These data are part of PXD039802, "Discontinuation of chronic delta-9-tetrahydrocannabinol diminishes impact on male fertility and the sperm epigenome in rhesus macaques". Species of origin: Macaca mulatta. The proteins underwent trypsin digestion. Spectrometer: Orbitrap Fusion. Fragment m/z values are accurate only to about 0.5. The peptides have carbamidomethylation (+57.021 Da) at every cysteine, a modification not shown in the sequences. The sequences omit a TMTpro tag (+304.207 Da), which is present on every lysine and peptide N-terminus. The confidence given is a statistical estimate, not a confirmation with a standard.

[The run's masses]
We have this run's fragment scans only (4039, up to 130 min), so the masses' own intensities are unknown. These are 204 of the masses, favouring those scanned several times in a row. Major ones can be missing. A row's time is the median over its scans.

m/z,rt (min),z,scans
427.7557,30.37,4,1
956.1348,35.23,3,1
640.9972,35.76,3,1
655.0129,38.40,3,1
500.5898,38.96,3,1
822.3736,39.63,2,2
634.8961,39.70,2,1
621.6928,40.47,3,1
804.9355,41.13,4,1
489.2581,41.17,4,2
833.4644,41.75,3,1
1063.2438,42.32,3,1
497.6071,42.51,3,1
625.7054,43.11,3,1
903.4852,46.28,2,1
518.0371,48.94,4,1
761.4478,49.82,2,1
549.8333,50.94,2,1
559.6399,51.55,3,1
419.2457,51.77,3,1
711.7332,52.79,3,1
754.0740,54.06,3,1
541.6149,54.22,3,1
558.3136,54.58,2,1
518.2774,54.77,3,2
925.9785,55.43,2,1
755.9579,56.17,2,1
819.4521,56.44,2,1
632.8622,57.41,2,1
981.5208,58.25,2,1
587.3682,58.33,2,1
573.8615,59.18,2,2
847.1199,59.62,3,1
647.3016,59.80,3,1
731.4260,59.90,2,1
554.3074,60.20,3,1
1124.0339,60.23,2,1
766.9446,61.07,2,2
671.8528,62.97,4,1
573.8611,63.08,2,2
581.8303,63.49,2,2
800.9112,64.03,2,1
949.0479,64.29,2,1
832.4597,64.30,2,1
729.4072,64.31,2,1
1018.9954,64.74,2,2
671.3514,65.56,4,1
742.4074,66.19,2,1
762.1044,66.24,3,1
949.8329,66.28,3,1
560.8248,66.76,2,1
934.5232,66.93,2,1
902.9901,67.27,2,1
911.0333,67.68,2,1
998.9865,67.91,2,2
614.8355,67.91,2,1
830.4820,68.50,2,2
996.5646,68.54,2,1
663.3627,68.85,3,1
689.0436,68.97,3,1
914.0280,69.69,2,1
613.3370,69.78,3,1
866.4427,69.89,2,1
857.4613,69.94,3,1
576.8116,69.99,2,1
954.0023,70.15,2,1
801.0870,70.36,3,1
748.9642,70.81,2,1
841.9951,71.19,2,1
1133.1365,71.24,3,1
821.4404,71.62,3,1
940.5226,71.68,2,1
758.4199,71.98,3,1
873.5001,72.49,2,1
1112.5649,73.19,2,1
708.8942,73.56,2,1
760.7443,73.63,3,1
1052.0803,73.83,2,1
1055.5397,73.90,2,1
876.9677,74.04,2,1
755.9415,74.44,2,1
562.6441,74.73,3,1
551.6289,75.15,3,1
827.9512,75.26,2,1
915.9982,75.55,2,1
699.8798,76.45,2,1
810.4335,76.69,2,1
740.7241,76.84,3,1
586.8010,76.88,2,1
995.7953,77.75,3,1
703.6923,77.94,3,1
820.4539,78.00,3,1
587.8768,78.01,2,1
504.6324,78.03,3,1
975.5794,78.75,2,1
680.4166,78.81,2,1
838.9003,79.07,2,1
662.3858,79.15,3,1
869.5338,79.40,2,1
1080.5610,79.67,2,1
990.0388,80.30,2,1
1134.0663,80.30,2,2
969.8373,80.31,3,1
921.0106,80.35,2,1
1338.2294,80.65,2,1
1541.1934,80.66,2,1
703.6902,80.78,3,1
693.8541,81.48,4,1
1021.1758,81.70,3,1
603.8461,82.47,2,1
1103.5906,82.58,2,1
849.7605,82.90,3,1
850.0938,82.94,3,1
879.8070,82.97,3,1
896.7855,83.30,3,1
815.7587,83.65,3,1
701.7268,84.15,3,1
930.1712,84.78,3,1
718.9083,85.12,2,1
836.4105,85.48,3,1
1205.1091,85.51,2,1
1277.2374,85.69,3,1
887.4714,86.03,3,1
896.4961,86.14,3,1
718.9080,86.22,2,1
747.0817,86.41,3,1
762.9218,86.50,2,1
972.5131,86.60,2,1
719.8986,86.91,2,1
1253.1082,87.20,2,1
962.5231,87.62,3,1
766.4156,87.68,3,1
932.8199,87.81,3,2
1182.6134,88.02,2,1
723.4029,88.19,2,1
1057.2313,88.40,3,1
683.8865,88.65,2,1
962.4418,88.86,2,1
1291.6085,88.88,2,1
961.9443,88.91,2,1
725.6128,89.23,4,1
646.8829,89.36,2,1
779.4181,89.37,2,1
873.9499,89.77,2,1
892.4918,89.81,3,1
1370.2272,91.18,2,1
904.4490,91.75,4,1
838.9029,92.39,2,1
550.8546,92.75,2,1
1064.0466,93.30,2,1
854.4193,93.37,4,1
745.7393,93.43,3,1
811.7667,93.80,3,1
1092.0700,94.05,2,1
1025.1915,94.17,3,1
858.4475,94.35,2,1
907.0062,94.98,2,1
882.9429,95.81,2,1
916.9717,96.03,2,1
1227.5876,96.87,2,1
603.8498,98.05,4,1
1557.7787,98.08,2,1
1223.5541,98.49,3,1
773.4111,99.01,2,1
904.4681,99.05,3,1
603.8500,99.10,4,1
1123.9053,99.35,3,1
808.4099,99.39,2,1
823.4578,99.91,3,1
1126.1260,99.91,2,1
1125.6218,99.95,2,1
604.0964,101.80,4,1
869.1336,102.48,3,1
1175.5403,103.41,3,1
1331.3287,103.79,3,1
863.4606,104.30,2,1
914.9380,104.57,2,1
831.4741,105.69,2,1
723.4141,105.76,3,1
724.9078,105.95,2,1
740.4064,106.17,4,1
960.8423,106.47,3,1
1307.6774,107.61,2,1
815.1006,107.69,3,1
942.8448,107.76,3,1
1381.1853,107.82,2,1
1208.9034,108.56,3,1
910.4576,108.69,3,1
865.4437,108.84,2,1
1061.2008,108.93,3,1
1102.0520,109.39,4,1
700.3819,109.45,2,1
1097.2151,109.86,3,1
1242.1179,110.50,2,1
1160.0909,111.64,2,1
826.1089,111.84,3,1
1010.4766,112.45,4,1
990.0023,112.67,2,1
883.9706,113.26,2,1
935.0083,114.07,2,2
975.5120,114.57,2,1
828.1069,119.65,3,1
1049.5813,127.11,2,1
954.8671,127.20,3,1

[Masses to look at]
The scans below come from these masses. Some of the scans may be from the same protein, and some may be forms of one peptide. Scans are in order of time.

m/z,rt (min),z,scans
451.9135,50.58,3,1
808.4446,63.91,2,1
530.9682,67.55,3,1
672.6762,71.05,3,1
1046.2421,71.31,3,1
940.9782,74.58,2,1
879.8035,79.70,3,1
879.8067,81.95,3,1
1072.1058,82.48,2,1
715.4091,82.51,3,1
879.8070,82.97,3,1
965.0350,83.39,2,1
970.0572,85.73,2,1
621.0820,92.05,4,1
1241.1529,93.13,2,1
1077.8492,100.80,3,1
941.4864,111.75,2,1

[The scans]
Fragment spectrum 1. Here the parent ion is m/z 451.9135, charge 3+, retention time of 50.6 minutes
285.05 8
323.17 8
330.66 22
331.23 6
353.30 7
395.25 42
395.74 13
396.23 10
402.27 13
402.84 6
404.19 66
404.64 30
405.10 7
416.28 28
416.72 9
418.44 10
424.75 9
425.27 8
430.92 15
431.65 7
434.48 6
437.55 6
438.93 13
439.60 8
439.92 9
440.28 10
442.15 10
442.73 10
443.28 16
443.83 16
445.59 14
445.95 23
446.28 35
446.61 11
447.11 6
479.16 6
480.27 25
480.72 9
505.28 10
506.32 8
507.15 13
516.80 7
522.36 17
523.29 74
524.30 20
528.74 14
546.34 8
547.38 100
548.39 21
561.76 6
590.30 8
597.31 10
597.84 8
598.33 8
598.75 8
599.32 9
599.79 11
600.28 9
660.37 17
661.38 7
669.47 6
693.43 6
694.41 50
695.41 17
Assignment: unknown

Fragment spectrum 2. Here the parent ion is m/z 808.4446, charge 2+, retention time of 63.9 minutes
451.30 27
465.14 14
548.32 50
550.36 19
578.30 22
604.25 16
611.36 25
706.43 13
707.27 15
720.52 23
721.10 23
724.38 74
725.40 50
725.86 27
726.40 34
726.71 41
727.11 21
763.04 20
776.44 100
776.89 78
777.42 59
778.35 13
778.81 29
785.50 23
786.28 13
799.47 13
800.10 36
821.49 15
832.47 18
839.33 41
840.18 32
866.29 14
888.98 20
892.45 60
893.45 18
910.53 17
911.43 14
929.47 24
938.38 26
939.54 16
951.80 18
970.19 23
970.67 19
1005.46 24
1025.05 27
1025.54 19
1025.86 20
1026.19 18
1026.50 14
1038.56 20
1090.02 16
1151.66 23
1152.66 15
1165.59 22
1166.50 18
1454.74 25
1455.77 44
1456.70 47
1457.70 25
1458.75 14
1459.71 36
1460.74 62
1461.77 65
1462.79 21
Assignment: CIQADLCK
Chance of being right: 0.99
Matched peaks:
* 451.30 = y1
* 465.14 = b1
* 550.36 = a2
* 578.30 = b2
* 611.36 = y2
* 706.43 = b3 or y3-18
* 724.38 = y3
* 799.47 = parent-18^2
* 839.33 = y4
* 892.45 = b5
* 910.53 = y5
* 1005.46 = b6
* 1038.56 = y6
* 1151.66 = y7
* 1152.66 = y7 isotope
* 1165.59 = b7
* 1166.50 = b7 isotope

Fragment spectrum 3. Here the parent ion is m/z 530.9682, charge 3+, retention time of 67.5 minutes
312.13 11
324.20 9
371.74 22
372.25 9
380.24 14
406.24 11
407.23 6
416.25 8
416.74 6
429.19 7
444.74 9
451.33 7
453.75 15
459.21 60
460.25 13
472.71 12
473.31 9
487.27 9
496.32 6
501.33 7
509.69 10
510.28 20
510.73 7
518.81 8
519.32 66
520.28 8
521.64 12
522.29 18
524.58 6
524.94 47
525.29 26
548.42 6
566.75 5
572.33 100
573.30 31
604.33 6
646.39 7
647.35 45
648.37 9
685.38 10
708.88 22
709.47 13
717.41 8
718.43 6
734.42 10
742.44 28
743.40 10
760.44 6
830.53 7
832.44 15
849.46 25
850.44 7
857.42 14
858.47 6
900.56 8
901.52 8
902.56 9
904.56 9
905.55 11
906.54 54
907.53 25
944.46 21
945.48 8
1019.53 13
Assignment: TLQSDGILFHR
Chance of being right: 0.99
Matched peaks:
* 312.13 = y2
* 371.74 = y6^2
* 406.24 = b1
* 416.25 = b5-18^2
* 429.19 = y7^2
* 444.74 = b6-18^2
* 453.75 = b6^2
* 459.21 = y3
* 460.25 = y3 isotope
* 472.71 = y8^2
* 510.28 = b7^2
* 519.32 = b2
* 520.28 = b2 isotope
* 524.94 = parent-18^3
* 566.75 = b8^2
* 572.33 = y4
* 573.30 = y4 isotope
* 647.35 = b3
* 648.37 = b3 isotope
* 685.38 = y5
* 708.88 = b10^2
* 717.41 = b4-17
* 734.42 = b4
* 742.44 = y6
* 743.40 = y6 isotope
* 849.46 = b5
* 850.44 = b5 isotope
* 857.42 = y7
* 858.47 = y7 isotope
* 906.54 = b6
* 907.53 = b6 isotope
* 944.46 = y8
* 945.48 = y8 isotope
* 1019.53 = b7

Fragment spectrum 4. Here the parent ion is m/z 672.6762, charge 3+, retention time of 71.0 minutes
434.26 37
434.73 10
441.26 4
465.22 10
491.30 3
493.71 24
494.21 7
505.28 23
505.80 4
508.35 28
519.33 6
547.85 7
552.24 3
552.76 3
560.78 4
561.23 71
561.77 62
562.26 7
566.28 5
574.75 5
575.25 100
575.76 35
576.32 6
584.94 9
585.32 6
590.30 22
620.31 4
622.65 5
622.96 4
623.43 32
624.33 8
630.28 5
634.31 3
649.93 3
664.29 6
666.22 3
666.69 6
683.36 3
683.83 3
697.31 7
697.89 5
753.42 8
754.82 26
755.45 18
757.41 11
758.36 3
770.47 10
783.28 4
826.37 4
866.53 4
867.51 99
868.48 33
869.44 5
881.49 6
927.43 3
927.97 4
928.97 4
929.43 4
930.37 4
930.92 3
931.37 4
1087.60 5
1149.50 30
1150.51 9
Assignment: WEHGDGYPFDGK
Chance of being right: 0.99
Matched peaks:
* 434.73 = y5^2
* 465.22 = b5^2
* 493.71 = b6^2
* 508.35 = y2
* 575.25 = b7^2
* 620.31 = b2
* 623.43 = y3
* 624.33 = y3 isotope
* 697.31 = b9^2
* 753.42 = y4-17
* 754.82 = b10^2
* 757.41 = b3
* 758.36 = b3 isotope
* 770.47 = y4
* 867.51 = y5
* 868.48 = y5 isotope
* 929.43 = b5
* 1087.60 = y7
* 1149.50 = b7
* 1150.51 = b7 isotope

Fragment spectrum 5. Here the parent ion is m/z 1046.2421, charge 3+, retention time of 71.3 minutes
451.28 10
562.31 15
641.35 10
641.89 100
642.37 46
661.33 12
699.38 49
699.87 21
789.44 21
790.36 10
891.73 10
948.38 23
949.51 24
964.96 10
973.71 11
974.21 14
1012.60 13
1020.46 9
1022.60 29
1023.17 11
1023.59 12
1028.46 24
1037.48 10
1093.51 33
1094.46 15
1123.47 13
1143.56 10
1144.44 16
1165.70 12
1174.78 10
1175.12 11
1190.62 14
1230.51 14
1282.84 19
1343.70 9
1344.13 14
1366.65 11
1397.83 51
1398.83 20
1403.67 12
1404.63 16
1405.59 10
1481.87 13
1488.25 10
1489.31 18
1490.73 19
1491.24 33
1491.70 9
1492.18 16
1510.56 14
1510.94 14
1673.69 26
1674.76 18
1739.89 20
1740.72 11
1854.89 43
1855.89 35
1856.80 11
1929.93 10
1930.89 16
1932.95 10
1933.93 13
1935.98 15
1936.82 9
Assignment: unidentified

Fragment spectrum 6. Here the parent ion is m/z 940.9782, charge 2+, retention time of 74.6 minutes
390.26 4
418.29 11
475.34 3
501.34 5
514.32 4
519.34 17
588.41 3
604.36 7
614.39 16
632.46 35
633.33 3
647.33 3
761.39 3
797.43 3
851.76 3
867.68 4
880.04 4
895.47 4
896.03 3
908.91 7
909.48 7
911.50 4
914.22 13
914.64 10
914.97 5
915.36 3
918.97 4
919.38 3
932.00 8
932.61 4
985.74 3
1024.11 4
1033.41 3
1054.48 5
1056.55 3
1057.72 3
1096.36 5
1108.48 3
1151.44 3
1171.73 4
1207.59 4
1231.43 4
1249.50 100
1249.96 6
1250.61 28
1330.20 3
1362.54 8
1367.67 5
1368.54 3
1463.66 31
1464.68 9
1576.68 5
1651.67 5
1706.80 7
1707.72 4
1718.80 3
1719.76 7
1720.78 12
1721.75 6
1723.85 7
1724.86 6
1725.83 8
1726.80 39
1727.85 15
Assignment: LTLPGCSSSCPLER
Chance of being right: 0.99
Matched peaks:
* 390.26 = a1
* 418.29 = b1
* 501.34 = b2-18
* 514.32 = y4
* 519.34 = b2
* 604.36 = a3
* 614.39 = b3-18
* 632.46 = b3
* 633.33 = b3 isotope
* 761.39 = y6
* 932.00 = parent-18^2
* 1033.41 = b7
* 1207.59 = b9
* 1231.43 = y11-18
* 1249.50 = y11
* 1362.54 = y12
* 1367.67 = b10
* 1368.54 = b10 isotope
* 1463.66 = y13
* 1706.80 = b13
* 1707.72 = b13 isotope

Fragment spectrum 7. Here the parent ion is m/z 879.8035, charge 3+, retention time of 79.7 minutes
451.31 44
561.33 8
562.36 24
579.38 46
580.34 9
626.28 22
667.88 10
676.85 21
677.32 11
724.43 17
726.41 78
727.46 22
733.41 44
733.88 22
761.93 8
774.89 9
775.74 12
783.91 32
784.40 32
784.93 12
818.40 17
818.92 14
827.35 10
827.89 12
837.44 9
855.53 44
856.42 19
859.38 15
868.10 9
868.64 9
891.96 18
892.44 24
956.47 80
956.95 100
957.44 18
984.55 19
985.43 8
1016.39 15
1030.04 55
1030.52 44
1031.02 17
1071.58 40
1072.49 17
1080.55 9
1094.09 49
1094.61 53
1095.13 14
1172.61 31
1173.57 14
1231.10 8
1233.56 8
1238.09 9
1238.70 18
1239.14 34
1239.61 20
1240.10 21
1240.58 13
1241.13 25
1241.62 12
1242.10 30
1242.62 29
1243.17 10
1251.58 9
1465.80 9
Assignment: RFQELGSETLTSEEFQK
Chance of being right: 0.99
Matched peaks:
* 451.31 = y1
* 561.33 = y2-18
* 579.38 = y2
* 626.28 = b8^2
* 667.88 = b9-18^2
* 676.85 = b9^2
* 724.43 = b10-18^2
* 726.41 = y3
* 727.46 = y3 isotope
* 733.41 = b10^2
* 774.89 = b11-18^2
* 784.40 = b11^2
* 818.40 = b12-18^2
* 827.89 = b12^2
* 855.53 = y4
* 856.42 = y4 isotope
* 892.44 = b13^2
* 956.95 = b14^2
* 984.55 = y5
* 985.43 = y5 isotope
* 1030.04 = b15^2
* 1071.58 = y6
* 1072.49 = y6 isotope
* 1094.09 = b16^2
* 1172.61 = y7
* 1173.57 = y7 isotope
* 1251.58 = b8
* 1465.80 = b10

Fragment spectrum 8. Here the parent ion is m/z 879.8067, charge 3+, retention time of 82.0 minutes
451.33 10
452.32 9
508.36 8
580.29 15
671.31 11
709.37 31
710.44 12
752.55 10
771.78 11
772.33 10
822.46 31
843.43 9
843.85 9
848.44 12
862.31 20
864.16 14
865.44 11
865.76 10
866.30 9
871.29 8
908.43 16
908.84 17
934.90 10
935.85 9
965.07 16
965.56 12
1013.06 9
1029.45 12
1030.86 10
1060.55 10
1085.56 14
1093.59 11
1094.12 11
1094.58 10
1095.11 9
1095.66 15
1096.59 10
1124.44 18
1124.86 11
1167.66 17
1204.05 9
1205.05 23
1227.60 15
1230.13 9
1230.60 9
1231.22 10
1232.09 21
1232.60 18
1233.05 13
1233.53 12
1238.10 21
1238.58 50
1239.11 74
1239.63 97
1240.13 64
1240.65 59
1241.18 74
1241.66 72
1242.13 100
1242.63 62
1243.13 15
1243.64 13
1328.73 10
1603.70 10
Assignment: FQELGSETLTSEEFQKR
Chance of being right: 0.90
Matched peaks:
* 580.29 = b2
* 709.37 = b3
* 710.44 = b3 isotope
* 771.78 = y10^2
* 822.46 = b4
* 908.43 = y13^2
* 965.07 = y14^2
* 1029.45 = y15^2
* 1093.59 = y16^2
* 1095.66 = b7
* 1096.59 = b7 isotope
* 1227.60 = y7
* 1232.09 = b16^2
* 1328.73 = y8

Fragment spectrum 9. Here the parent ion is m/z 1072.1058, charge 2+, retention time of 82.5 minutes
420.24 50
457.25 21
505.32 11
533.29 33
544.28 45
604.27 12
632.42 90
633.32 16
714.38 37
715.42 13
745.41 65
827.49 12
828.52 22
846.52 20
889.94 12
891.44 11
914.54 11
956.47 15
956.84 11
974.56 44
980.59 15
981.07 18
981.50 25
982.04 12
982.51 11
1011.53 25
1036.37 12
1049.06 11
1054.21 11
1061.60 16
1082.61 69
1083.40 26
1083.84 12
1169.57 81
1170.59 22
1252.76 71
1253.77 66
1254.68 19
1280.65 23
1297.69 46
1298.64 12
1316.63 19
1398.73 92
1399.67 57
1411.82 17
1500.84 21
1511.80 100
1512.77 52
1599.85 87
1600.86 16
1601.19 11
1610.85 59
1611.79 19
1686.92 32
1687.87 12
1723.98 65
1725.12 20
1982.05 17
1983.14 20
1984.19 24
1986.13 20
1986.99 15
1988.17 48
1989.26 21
Assignment: DIVLTQSPASLAVSPGQR
Chance of being right: 0.99
Matched peaks:
* 420.24 = b1
* 457.25 = y4
* 505.32 = a2
* 533.29 = b2
* 544.28 = y5
* 604.27 = a3
* 632.42 = b3
* 633.32 = b3 isotope
* 714.38 = y7
* 715.42 = y7 isotope
* 745.41 = b4
* 827.49 = y8
* 828.52 = b5-18
* 846.52 = b5
* 914.54 = y9
* 956.47 = b6-18
* 974.56 = b6
* 1061.60 = b7
* 1082.61 = y11
* 1169.57 = y12
* 1170.59 = y12 isotope
* 1280.65 = y13-17
* 1297.69 = y13
* 1298.64 = y13 isotope
* 1316.63 = b10
* 1398.73 = y14
* 1399.67 = y14 isotope
* 1411.82 = b11-18
* 1500.84 = b12
* 1511.80 = y15
* 1512.77 = y15 isotope
* 1599.85 = b13
* 1600.86 = b13 isotope
* 1610.85 = y16
* 1611.79 = y16 isotope
* 1686.92 = b14
* 1687.87 = b14 isotope
* 1723.98 = y17
* 1725.12 = y17 isotope

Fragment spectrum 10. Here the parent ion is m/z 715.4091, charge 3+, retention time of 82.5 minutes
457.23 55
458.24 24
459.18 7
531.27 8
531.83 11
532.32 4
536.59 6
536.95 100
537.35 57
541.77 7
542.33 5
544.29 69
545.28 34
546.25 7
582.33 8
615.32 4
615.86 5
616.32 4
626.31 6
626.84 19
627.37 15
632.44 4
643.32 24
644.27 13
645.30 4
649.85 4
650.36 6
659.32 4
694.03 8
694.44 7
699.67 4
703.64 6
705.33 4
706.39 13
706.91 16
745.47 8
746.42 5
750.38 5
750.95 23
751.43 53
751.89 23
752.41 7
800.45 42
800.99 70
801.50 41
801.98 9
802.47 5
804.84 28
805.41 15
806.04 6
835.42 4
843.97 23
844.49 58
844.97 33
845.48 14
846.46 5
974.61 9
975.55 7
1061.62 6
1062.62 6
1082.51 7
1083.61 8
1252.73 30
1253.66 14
Assignment: DIVLTQSPASLAVSPGQR with an M+1 precursor
Chance of being right: 0.95
Matched peaks:
* 457.23 = y4
* 541.77 = y11^2
* 544.29 = y5
* 545.28 = y5 isotope
* 626.31 = y6-17
* 632.44 = b3
* 643.32 = y6
* 644.27 = y6 isotope
* 706.39 = b11-18^2
* 745.47 = b4
* 746.42 = b4 isotope
* 751.43 = b12^2
* 800.45 = b13^2
* 843.97 = b14^2
* 974.61 = b6
* 975.55 = b6 isotope
* 1061.62 = b7
* 1082.51 = y11

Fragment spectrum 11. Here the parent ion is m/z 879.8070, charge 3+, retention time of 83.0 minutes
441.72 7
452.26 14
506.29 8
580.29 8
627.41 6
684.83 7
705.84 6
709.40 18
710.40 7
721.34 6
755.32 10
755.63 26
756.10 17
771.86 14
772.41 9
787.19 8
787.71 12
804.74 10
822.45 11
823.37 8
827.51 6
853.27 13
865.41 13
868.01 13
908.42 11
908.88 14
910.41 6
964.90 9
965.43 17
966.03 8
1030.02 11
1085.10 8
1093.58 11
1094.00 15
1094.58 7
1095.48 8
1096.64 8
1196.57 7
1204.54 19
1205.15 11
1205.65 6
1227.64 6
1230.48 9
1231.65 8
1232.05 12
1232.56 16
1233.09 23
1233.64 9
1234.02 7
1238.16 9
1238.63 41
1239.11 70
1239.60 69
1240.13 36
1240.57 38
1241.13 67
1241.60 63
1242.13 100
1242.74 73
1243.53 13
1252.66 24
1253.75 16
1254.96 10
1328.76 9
Same precursor as scan 8. Shared peaks include that scan's b7, b16^2, y7, y8, y10^2, y13^2, y14^2 and y16^2.
Assignment: FQELGSETLTSEEFQKR
Chance of being right: 0.90
Matched peaks:
* 441.72 = y4^2
* 452.26 = b1
* 506.29 = y5^2
* 580.29 = b2
* 705.84 = b10^2
* 709.40 = b3
* 710.40 = b3 isotope
* 721.34 = y9^2
* 771.86 = y10^2
* 822.45 = b4
* 827.51 = y11-18^2
* 908.88 = y13^2
* 965.43 = y14^2
* 1030.02 = y15^2
* 1094.00 = y16^2
* 1095.48 = b7
* 1196.57 = b8
* 1227.64 = y7
* 1232.56 = b16^2
* 1328.76 = y8

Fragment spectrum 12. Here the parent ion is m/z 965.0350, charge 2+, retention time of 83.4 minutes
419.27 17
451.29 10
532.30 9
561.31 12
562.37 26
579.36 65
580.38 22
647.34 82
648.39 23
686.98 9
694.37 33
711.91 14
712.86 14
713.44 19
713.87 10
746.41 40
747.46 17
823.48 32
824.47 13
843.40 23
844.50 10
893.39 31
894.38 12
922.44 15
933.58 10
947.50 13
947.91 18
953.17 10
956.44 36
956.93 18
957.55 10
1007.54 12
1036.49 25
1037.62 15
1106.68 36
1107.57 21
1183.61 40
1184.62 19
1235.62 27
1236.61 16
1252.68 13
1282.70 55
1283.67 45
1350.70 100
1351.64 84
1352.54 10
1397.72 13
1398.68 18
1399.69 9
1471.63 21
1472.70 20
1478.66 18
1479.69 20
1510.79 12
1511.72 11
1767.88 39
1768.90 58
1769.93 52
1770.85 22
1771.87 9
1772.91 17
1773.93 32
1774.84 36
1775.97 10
Assignment: NIDVFNVEDQK
Chance of being right: 0.99
Matched peaks:
* 419.27 = b1
* 451.29 = y1
* 532.30 = b2
* 561.31 = y2-18
* 562.37 = y2-17
* 579.36 = y2
* 580.38 = y2 isotope
* 647.34 = b3
* 648.39 = b3 isotope
* 694.37 = y3
* 746.41 = b4
* 747.46 = b4 isotope
* 823.48 = y4
* 824.47 = y4 isotope
* 893.39 = b5
* 894.38 = b5 isotope
* 922.44 = y5
* 956.44 = parent-18^2
* 1007.54 = b6
* 1036.49 = y6
* 1037.62 = y6 isotope
* 1106.68 = b7
* 1107.57 = b7 isotope
* 1183.61 = y7
* 1184.62 = y7 isotope
* 1235.62 = b8
* 1236.61 = b8 isotope
* 1282.70 = y8
* 1283.67 = y8 isotope
* 1350.70 = b9
* 1351.64 = b9 isotope
* 1397.72 = y9
* 1478.66 = b10
* 1479.69 = b10 isotope
* 1510.79 = y10
* 1511.72 = y10 isotope

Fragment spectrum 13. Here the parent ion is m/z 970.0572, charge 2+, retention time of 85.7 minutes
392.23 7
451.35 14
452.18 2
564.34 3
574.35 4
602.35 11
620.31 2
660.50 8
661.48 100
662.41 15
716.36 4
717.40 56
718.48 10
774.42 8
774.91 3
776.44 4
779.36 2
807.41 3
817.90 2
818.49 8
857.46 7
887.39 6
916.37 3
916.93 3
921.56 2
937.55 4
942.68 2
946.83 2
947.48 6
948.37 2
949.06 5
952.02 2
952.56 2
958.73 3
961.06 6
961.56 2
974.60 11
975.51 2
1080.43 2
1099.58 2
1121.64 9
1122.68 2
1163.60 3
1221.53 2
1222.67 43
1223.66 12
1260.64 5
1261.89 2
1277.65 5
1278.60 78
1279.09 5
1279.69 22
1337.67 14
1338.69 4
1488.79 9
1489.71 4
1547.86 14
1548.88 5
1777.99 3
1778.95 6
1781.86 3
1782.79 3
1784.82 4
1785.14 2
Assignment: SPIDTFPTDPIK
Chance of being right: 0.99
Matched peaks:
* 392.23 = b1
* 451.35 = y1
* 452.18 = y1 isotope
* 564.34 = y2
* 574.35 = a3
* 602.35 = b3
* 660.50 = y9-18^2
* 661.48 = y3
* 662.41 = y3 isotope
* 717.40 = b4
* 718.48 = b4 isotope
* 774.42 = y11^2
* 776.44 = y4
* 818.49 = b5
* 937.55 = a6
* 947.48 = b6-18
* 948.37 = b6-18 isotope
* 961.06 = parent-18^2
* 974.60 = y6
* 975.51 = y6 isotope
* 1121.64 = y7
* 1122.68 = y7 isotope
* 1163.60 = b8
* 1222.67 = y8
* 1223.66 = y8 isotope
* 1260.64 = b9-18
* 1278.60 = b9
* 1337.67 = y9
* 1338.69 = y9 isotope
* 1488.79 = b11
* 1489.71 = b11 isotope
* 1547.86 = y11
* 1548.88 = y11 isotope

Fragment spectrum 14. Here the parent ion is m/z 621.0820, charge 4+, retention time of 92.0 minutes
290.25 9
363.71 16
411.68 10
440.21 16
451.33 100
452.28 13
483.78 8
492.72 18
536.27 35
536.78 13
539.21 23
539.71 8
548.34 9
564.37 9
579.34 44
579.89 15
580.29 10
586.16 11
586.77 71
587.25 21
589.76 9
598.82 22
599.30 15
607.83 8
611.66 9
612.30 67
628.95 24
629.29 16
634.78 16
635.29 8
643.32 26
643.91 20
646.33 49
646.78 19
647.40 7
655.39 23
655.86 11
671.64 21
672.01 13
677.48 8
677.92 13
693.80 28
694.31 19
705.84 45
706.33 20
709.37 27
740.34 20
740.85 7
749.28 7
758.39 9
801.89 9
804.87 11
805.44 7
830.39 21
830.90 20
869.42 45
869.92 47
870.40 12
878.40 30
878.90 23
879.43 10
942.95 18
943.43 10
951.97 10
Compared with scan 7, the neutral mass is about 156.09 Da lighter. The peaks in common include that scan's y1 and y2. Moved by the same mass, divided by the ion's charge: scan 7's b9^2 to 598.82 (b8^2 here), b10^2 to 655.39 (b9^2 here).
Assignment: FQELGSETLTSEEFQK
Chance of being right: 0.99
Matched peaks:
* 451.33 = y1
* 536.27 = y6^2
* 579.34 = y2
* 586.77 = y7^2
* 598.82 = b8^2
* 643.32 = y8^2
* 646.33 = b9-18^2
* 655.39 = b9^2
* 693.80 = y9^2
* 705.84 = b10^2
* 709.37 = b3
* 758.39 = y10^2
* 801.89 = y11^2
* 830.39 = y12^2
* 869.42 = b13-18^2
* 878.40 = b13^2
* 951.97 = b14^2 or y14^2

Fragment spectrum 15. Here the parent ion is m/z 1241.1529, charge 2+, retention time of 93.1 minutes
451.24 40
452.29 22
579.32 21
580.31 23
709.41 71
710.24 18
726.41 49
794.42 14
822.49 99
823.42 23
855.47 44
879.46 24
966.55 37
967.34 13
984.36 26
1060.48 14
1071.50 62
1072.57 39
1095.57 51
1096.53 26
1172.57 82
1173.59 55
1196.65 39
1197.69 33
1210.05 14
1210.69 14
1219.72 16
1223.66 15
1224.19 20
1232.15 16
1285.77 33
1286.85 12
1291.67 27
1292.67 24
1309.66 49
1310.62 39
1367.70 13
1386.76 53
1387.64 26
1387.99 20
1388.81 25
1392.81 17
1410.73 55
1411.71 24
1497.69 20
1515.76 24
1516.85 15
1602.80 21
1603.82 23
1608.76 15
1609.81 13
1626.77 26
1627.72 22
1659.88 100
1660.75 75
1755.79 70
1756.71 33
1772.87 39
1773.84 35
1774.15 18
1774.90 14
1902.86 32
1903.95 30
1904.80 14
Same neutral mass as scan 14, at another charge. The peaks in common include scan 14's b3, y1 and y2.
Assignment: FQELGSETLTSEEFQK
Chance of being right: 0.99
Matched peaks:
* 451.24 = y1
* 452.29 = b1
* 579.32 = y2
* 580.31 = b2
* 709.41 = b3
* 710.24 = b3 isotope
* 726.41 = y3
* 794.42 = a4
* 822.49 = b4
* 823.42 = b4 isotope
* 855.47 = y4
* 879.46 = b5
* 966.55 = b6
* 1071.50 = y6
* 1072.57 = y6 isotope
* 1095.57 = b7
* 1096.53 = b7 isotope
* 1172.57 = y7
* 1173.59 = y7 isotope
* 1196.65 = b8
* 1197.69 = b8 isotope
* 1232.15 = parent-18^2
* 1285.77 = y8
* 1286.85 = y8 isotope
* 1291.67 = b9-18
* 1309.66 = b9
* 1310.62 = b9 isotope
* 1386.76 = y9
* 1387.64 = y9 isotope
* 1392.81 = b10-18
* 1410.73 = b10
* 1411.71 = b10 isotope
* 1497.69 = b11
* 1515.76 = y10
* 1516.85 = y10 isotope
* 1602.80 = y11
* 1603.82 = y11 isotope
* 1608.76 = b12-18
* 1626.77 = b12
* 1627.72 = b12 isotope
* 1659.88 = y12
* 1660.75 = y12 isotope
* 1755.79 = b13
* 1756.71 = b13 isotope
* 1772.87 = y13
* 1773.84 = y13 isotope
* 1902.86 = b14
* 1903.95 = b14 isotope

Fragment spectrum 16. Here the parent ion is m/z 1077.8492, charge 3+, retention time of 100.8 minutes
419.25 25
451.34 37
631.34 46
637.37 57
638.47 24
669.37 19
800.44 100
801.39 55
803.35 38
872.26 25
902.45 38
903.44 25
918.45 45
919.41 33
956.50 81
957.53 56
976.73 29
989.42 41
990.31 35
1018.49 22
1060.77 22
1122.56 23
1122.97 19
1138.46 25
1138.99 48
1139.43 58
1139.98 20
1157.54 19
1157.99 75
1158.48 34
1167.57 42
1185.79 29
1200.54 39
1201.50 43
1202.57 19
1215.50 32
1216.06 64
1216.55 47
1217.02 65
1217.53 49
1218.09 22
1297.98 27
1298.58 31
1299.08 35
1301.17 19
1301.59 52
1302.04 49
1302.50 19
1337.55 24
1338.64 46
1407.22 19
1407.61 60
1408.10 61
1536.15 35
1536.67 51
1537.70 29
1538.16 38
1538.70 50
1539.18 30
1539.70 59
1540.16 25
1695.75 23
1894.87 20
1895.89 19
Assignment: NPDGDVSPWCYVAEHEDGVYWK
Chance of being right: 0.99
Matched peaks:
* 419.25 = b1
* 451.34 = y1
* 631.34 = b3
* 637.37 = y2
* 638.47 = y2 isotope
* 669.37 = y8^2
* 800.44 = y3
* 801.39 = y3 isotope
* 803.35 = b5
* 902.45 = b6
* 903.44 = b6 isotope
* 956.50 = y5
* 957.53 = y5 isotope
* 989.42 = b7
* 1138.99 = b17^2
* 1157.99 = b18-18^2
* 1200.54 = y7
* 1215.50 = y17^2
* 1217.02 = b19^2
* 1297.98 = b20^2
* 1301.59 = y19^2
* 1337.55 = y8
* 1407.61 = y21^2
* 1537.70 = y10
* 1894.87 = b14
* 1895.89 = b14 isotope

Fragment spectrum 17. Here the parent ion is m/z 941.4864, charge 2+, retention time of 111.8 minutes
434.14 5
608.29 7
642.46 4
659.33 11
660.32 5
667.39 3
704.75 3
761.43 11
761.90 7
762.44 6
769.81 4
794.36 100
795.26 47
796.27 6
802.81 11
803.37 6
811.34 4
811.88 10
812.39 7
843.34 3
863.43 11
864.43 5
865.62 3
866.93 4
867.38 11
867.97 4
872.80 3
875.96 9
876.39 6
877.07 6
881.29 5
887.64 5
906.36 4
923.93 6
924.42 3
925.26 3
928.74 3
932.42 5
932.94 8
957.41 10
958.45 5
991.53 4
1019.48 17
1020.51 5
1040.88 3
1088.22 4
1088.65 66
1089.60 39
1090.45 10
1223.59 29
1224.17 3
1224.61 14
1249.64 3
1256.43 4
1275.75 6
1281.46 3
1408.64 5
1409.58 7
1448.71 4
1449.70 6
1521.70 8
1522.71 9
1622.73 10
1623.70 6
Assignment: ESSWPQGFGQLTQL
Chance of being right: 0.99
Matched peaks:
* 434.14 = b1
* 608.29 = b3
* 659.33 = y6
* 660.32 = y6 isotope
* 794.36 = b4
* 795.26 = b4 isotope
* 863.43 = y8 or a5
* 932.42 = parent-18^2
* 1019.48 = b6
* 1020.51 = b6 isotope
* 1088.65 = y10
* 1089.60 = y10 isotope
* 1223.59 = b8
* 1408.64 = b10
* 1448.71 = y13
* 1521.70 = b11
* 1522.71 = b11 isotope
* 1622.73 = b12
* 1623.70 = b12 isotope

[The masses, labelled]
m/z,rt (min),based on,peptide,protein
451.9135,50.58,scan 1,unknown,-
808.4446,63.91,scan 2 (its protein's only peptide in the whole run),CIQADLCK,UPAR/Ly6 domain-containing protein (A0A5F7ZEC1) (rests on one peptide)
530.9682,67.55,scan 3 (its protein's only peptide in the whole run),TLQSDGILFHR,Contactin-associated protein-like 4 (A0A5F8ARJ0) (rests on one peptide)
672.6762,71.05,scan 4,WEHGDGYPFDGK,MMP2
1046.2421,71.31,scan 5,unknown,-
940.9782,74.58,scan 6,LTLPGCSSSCPLER,ACP3
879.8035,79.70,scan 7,RFQELGSETLTSEEFQK,ACP3
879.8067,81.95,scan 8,FQELGSETLTSEEFQKR,ACP3
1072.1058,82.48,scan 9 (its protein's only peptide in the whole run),DIVLTQSPASLAVSPGQR,Ig-like domain-containing protein (A0A1D5R185) (rests on one peptide)
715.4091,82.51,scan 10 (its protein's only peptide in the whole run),DIVLTQSPASLAVSPGQR with an M+1 precursor,Ig-like domain-containing protein (A0A1D5R185) (rests on one peptide)
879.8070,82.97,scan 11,FQELGSETLTSEEFQKR,ACP3
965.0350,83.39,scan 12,NIDVFNVEDQK,GOLM1
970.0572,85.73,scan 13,SPIDTFPTDPIK,ACP3
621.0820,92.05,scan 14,FQELGSETLTSEEFQK,ACP3
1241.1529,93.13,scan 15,FQELGSETLTSEEFQK,ACP3
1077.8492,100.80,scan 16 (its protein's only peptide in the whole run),NPDGDVSPWCYVAEHEDGVYWK,KREMEN1 (rests on one peptide)
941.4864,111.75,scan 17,ESSWPQGFGQLTQL,ACP3

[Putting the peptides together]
- Scans 6, 7, 8, 11, 13, 14, 15 and 17: 6 peptides of acid phosphatase (ACP3, F7FVP6). These scans cover residues 48-73, 163-180 and 342-355 of its 418 residues.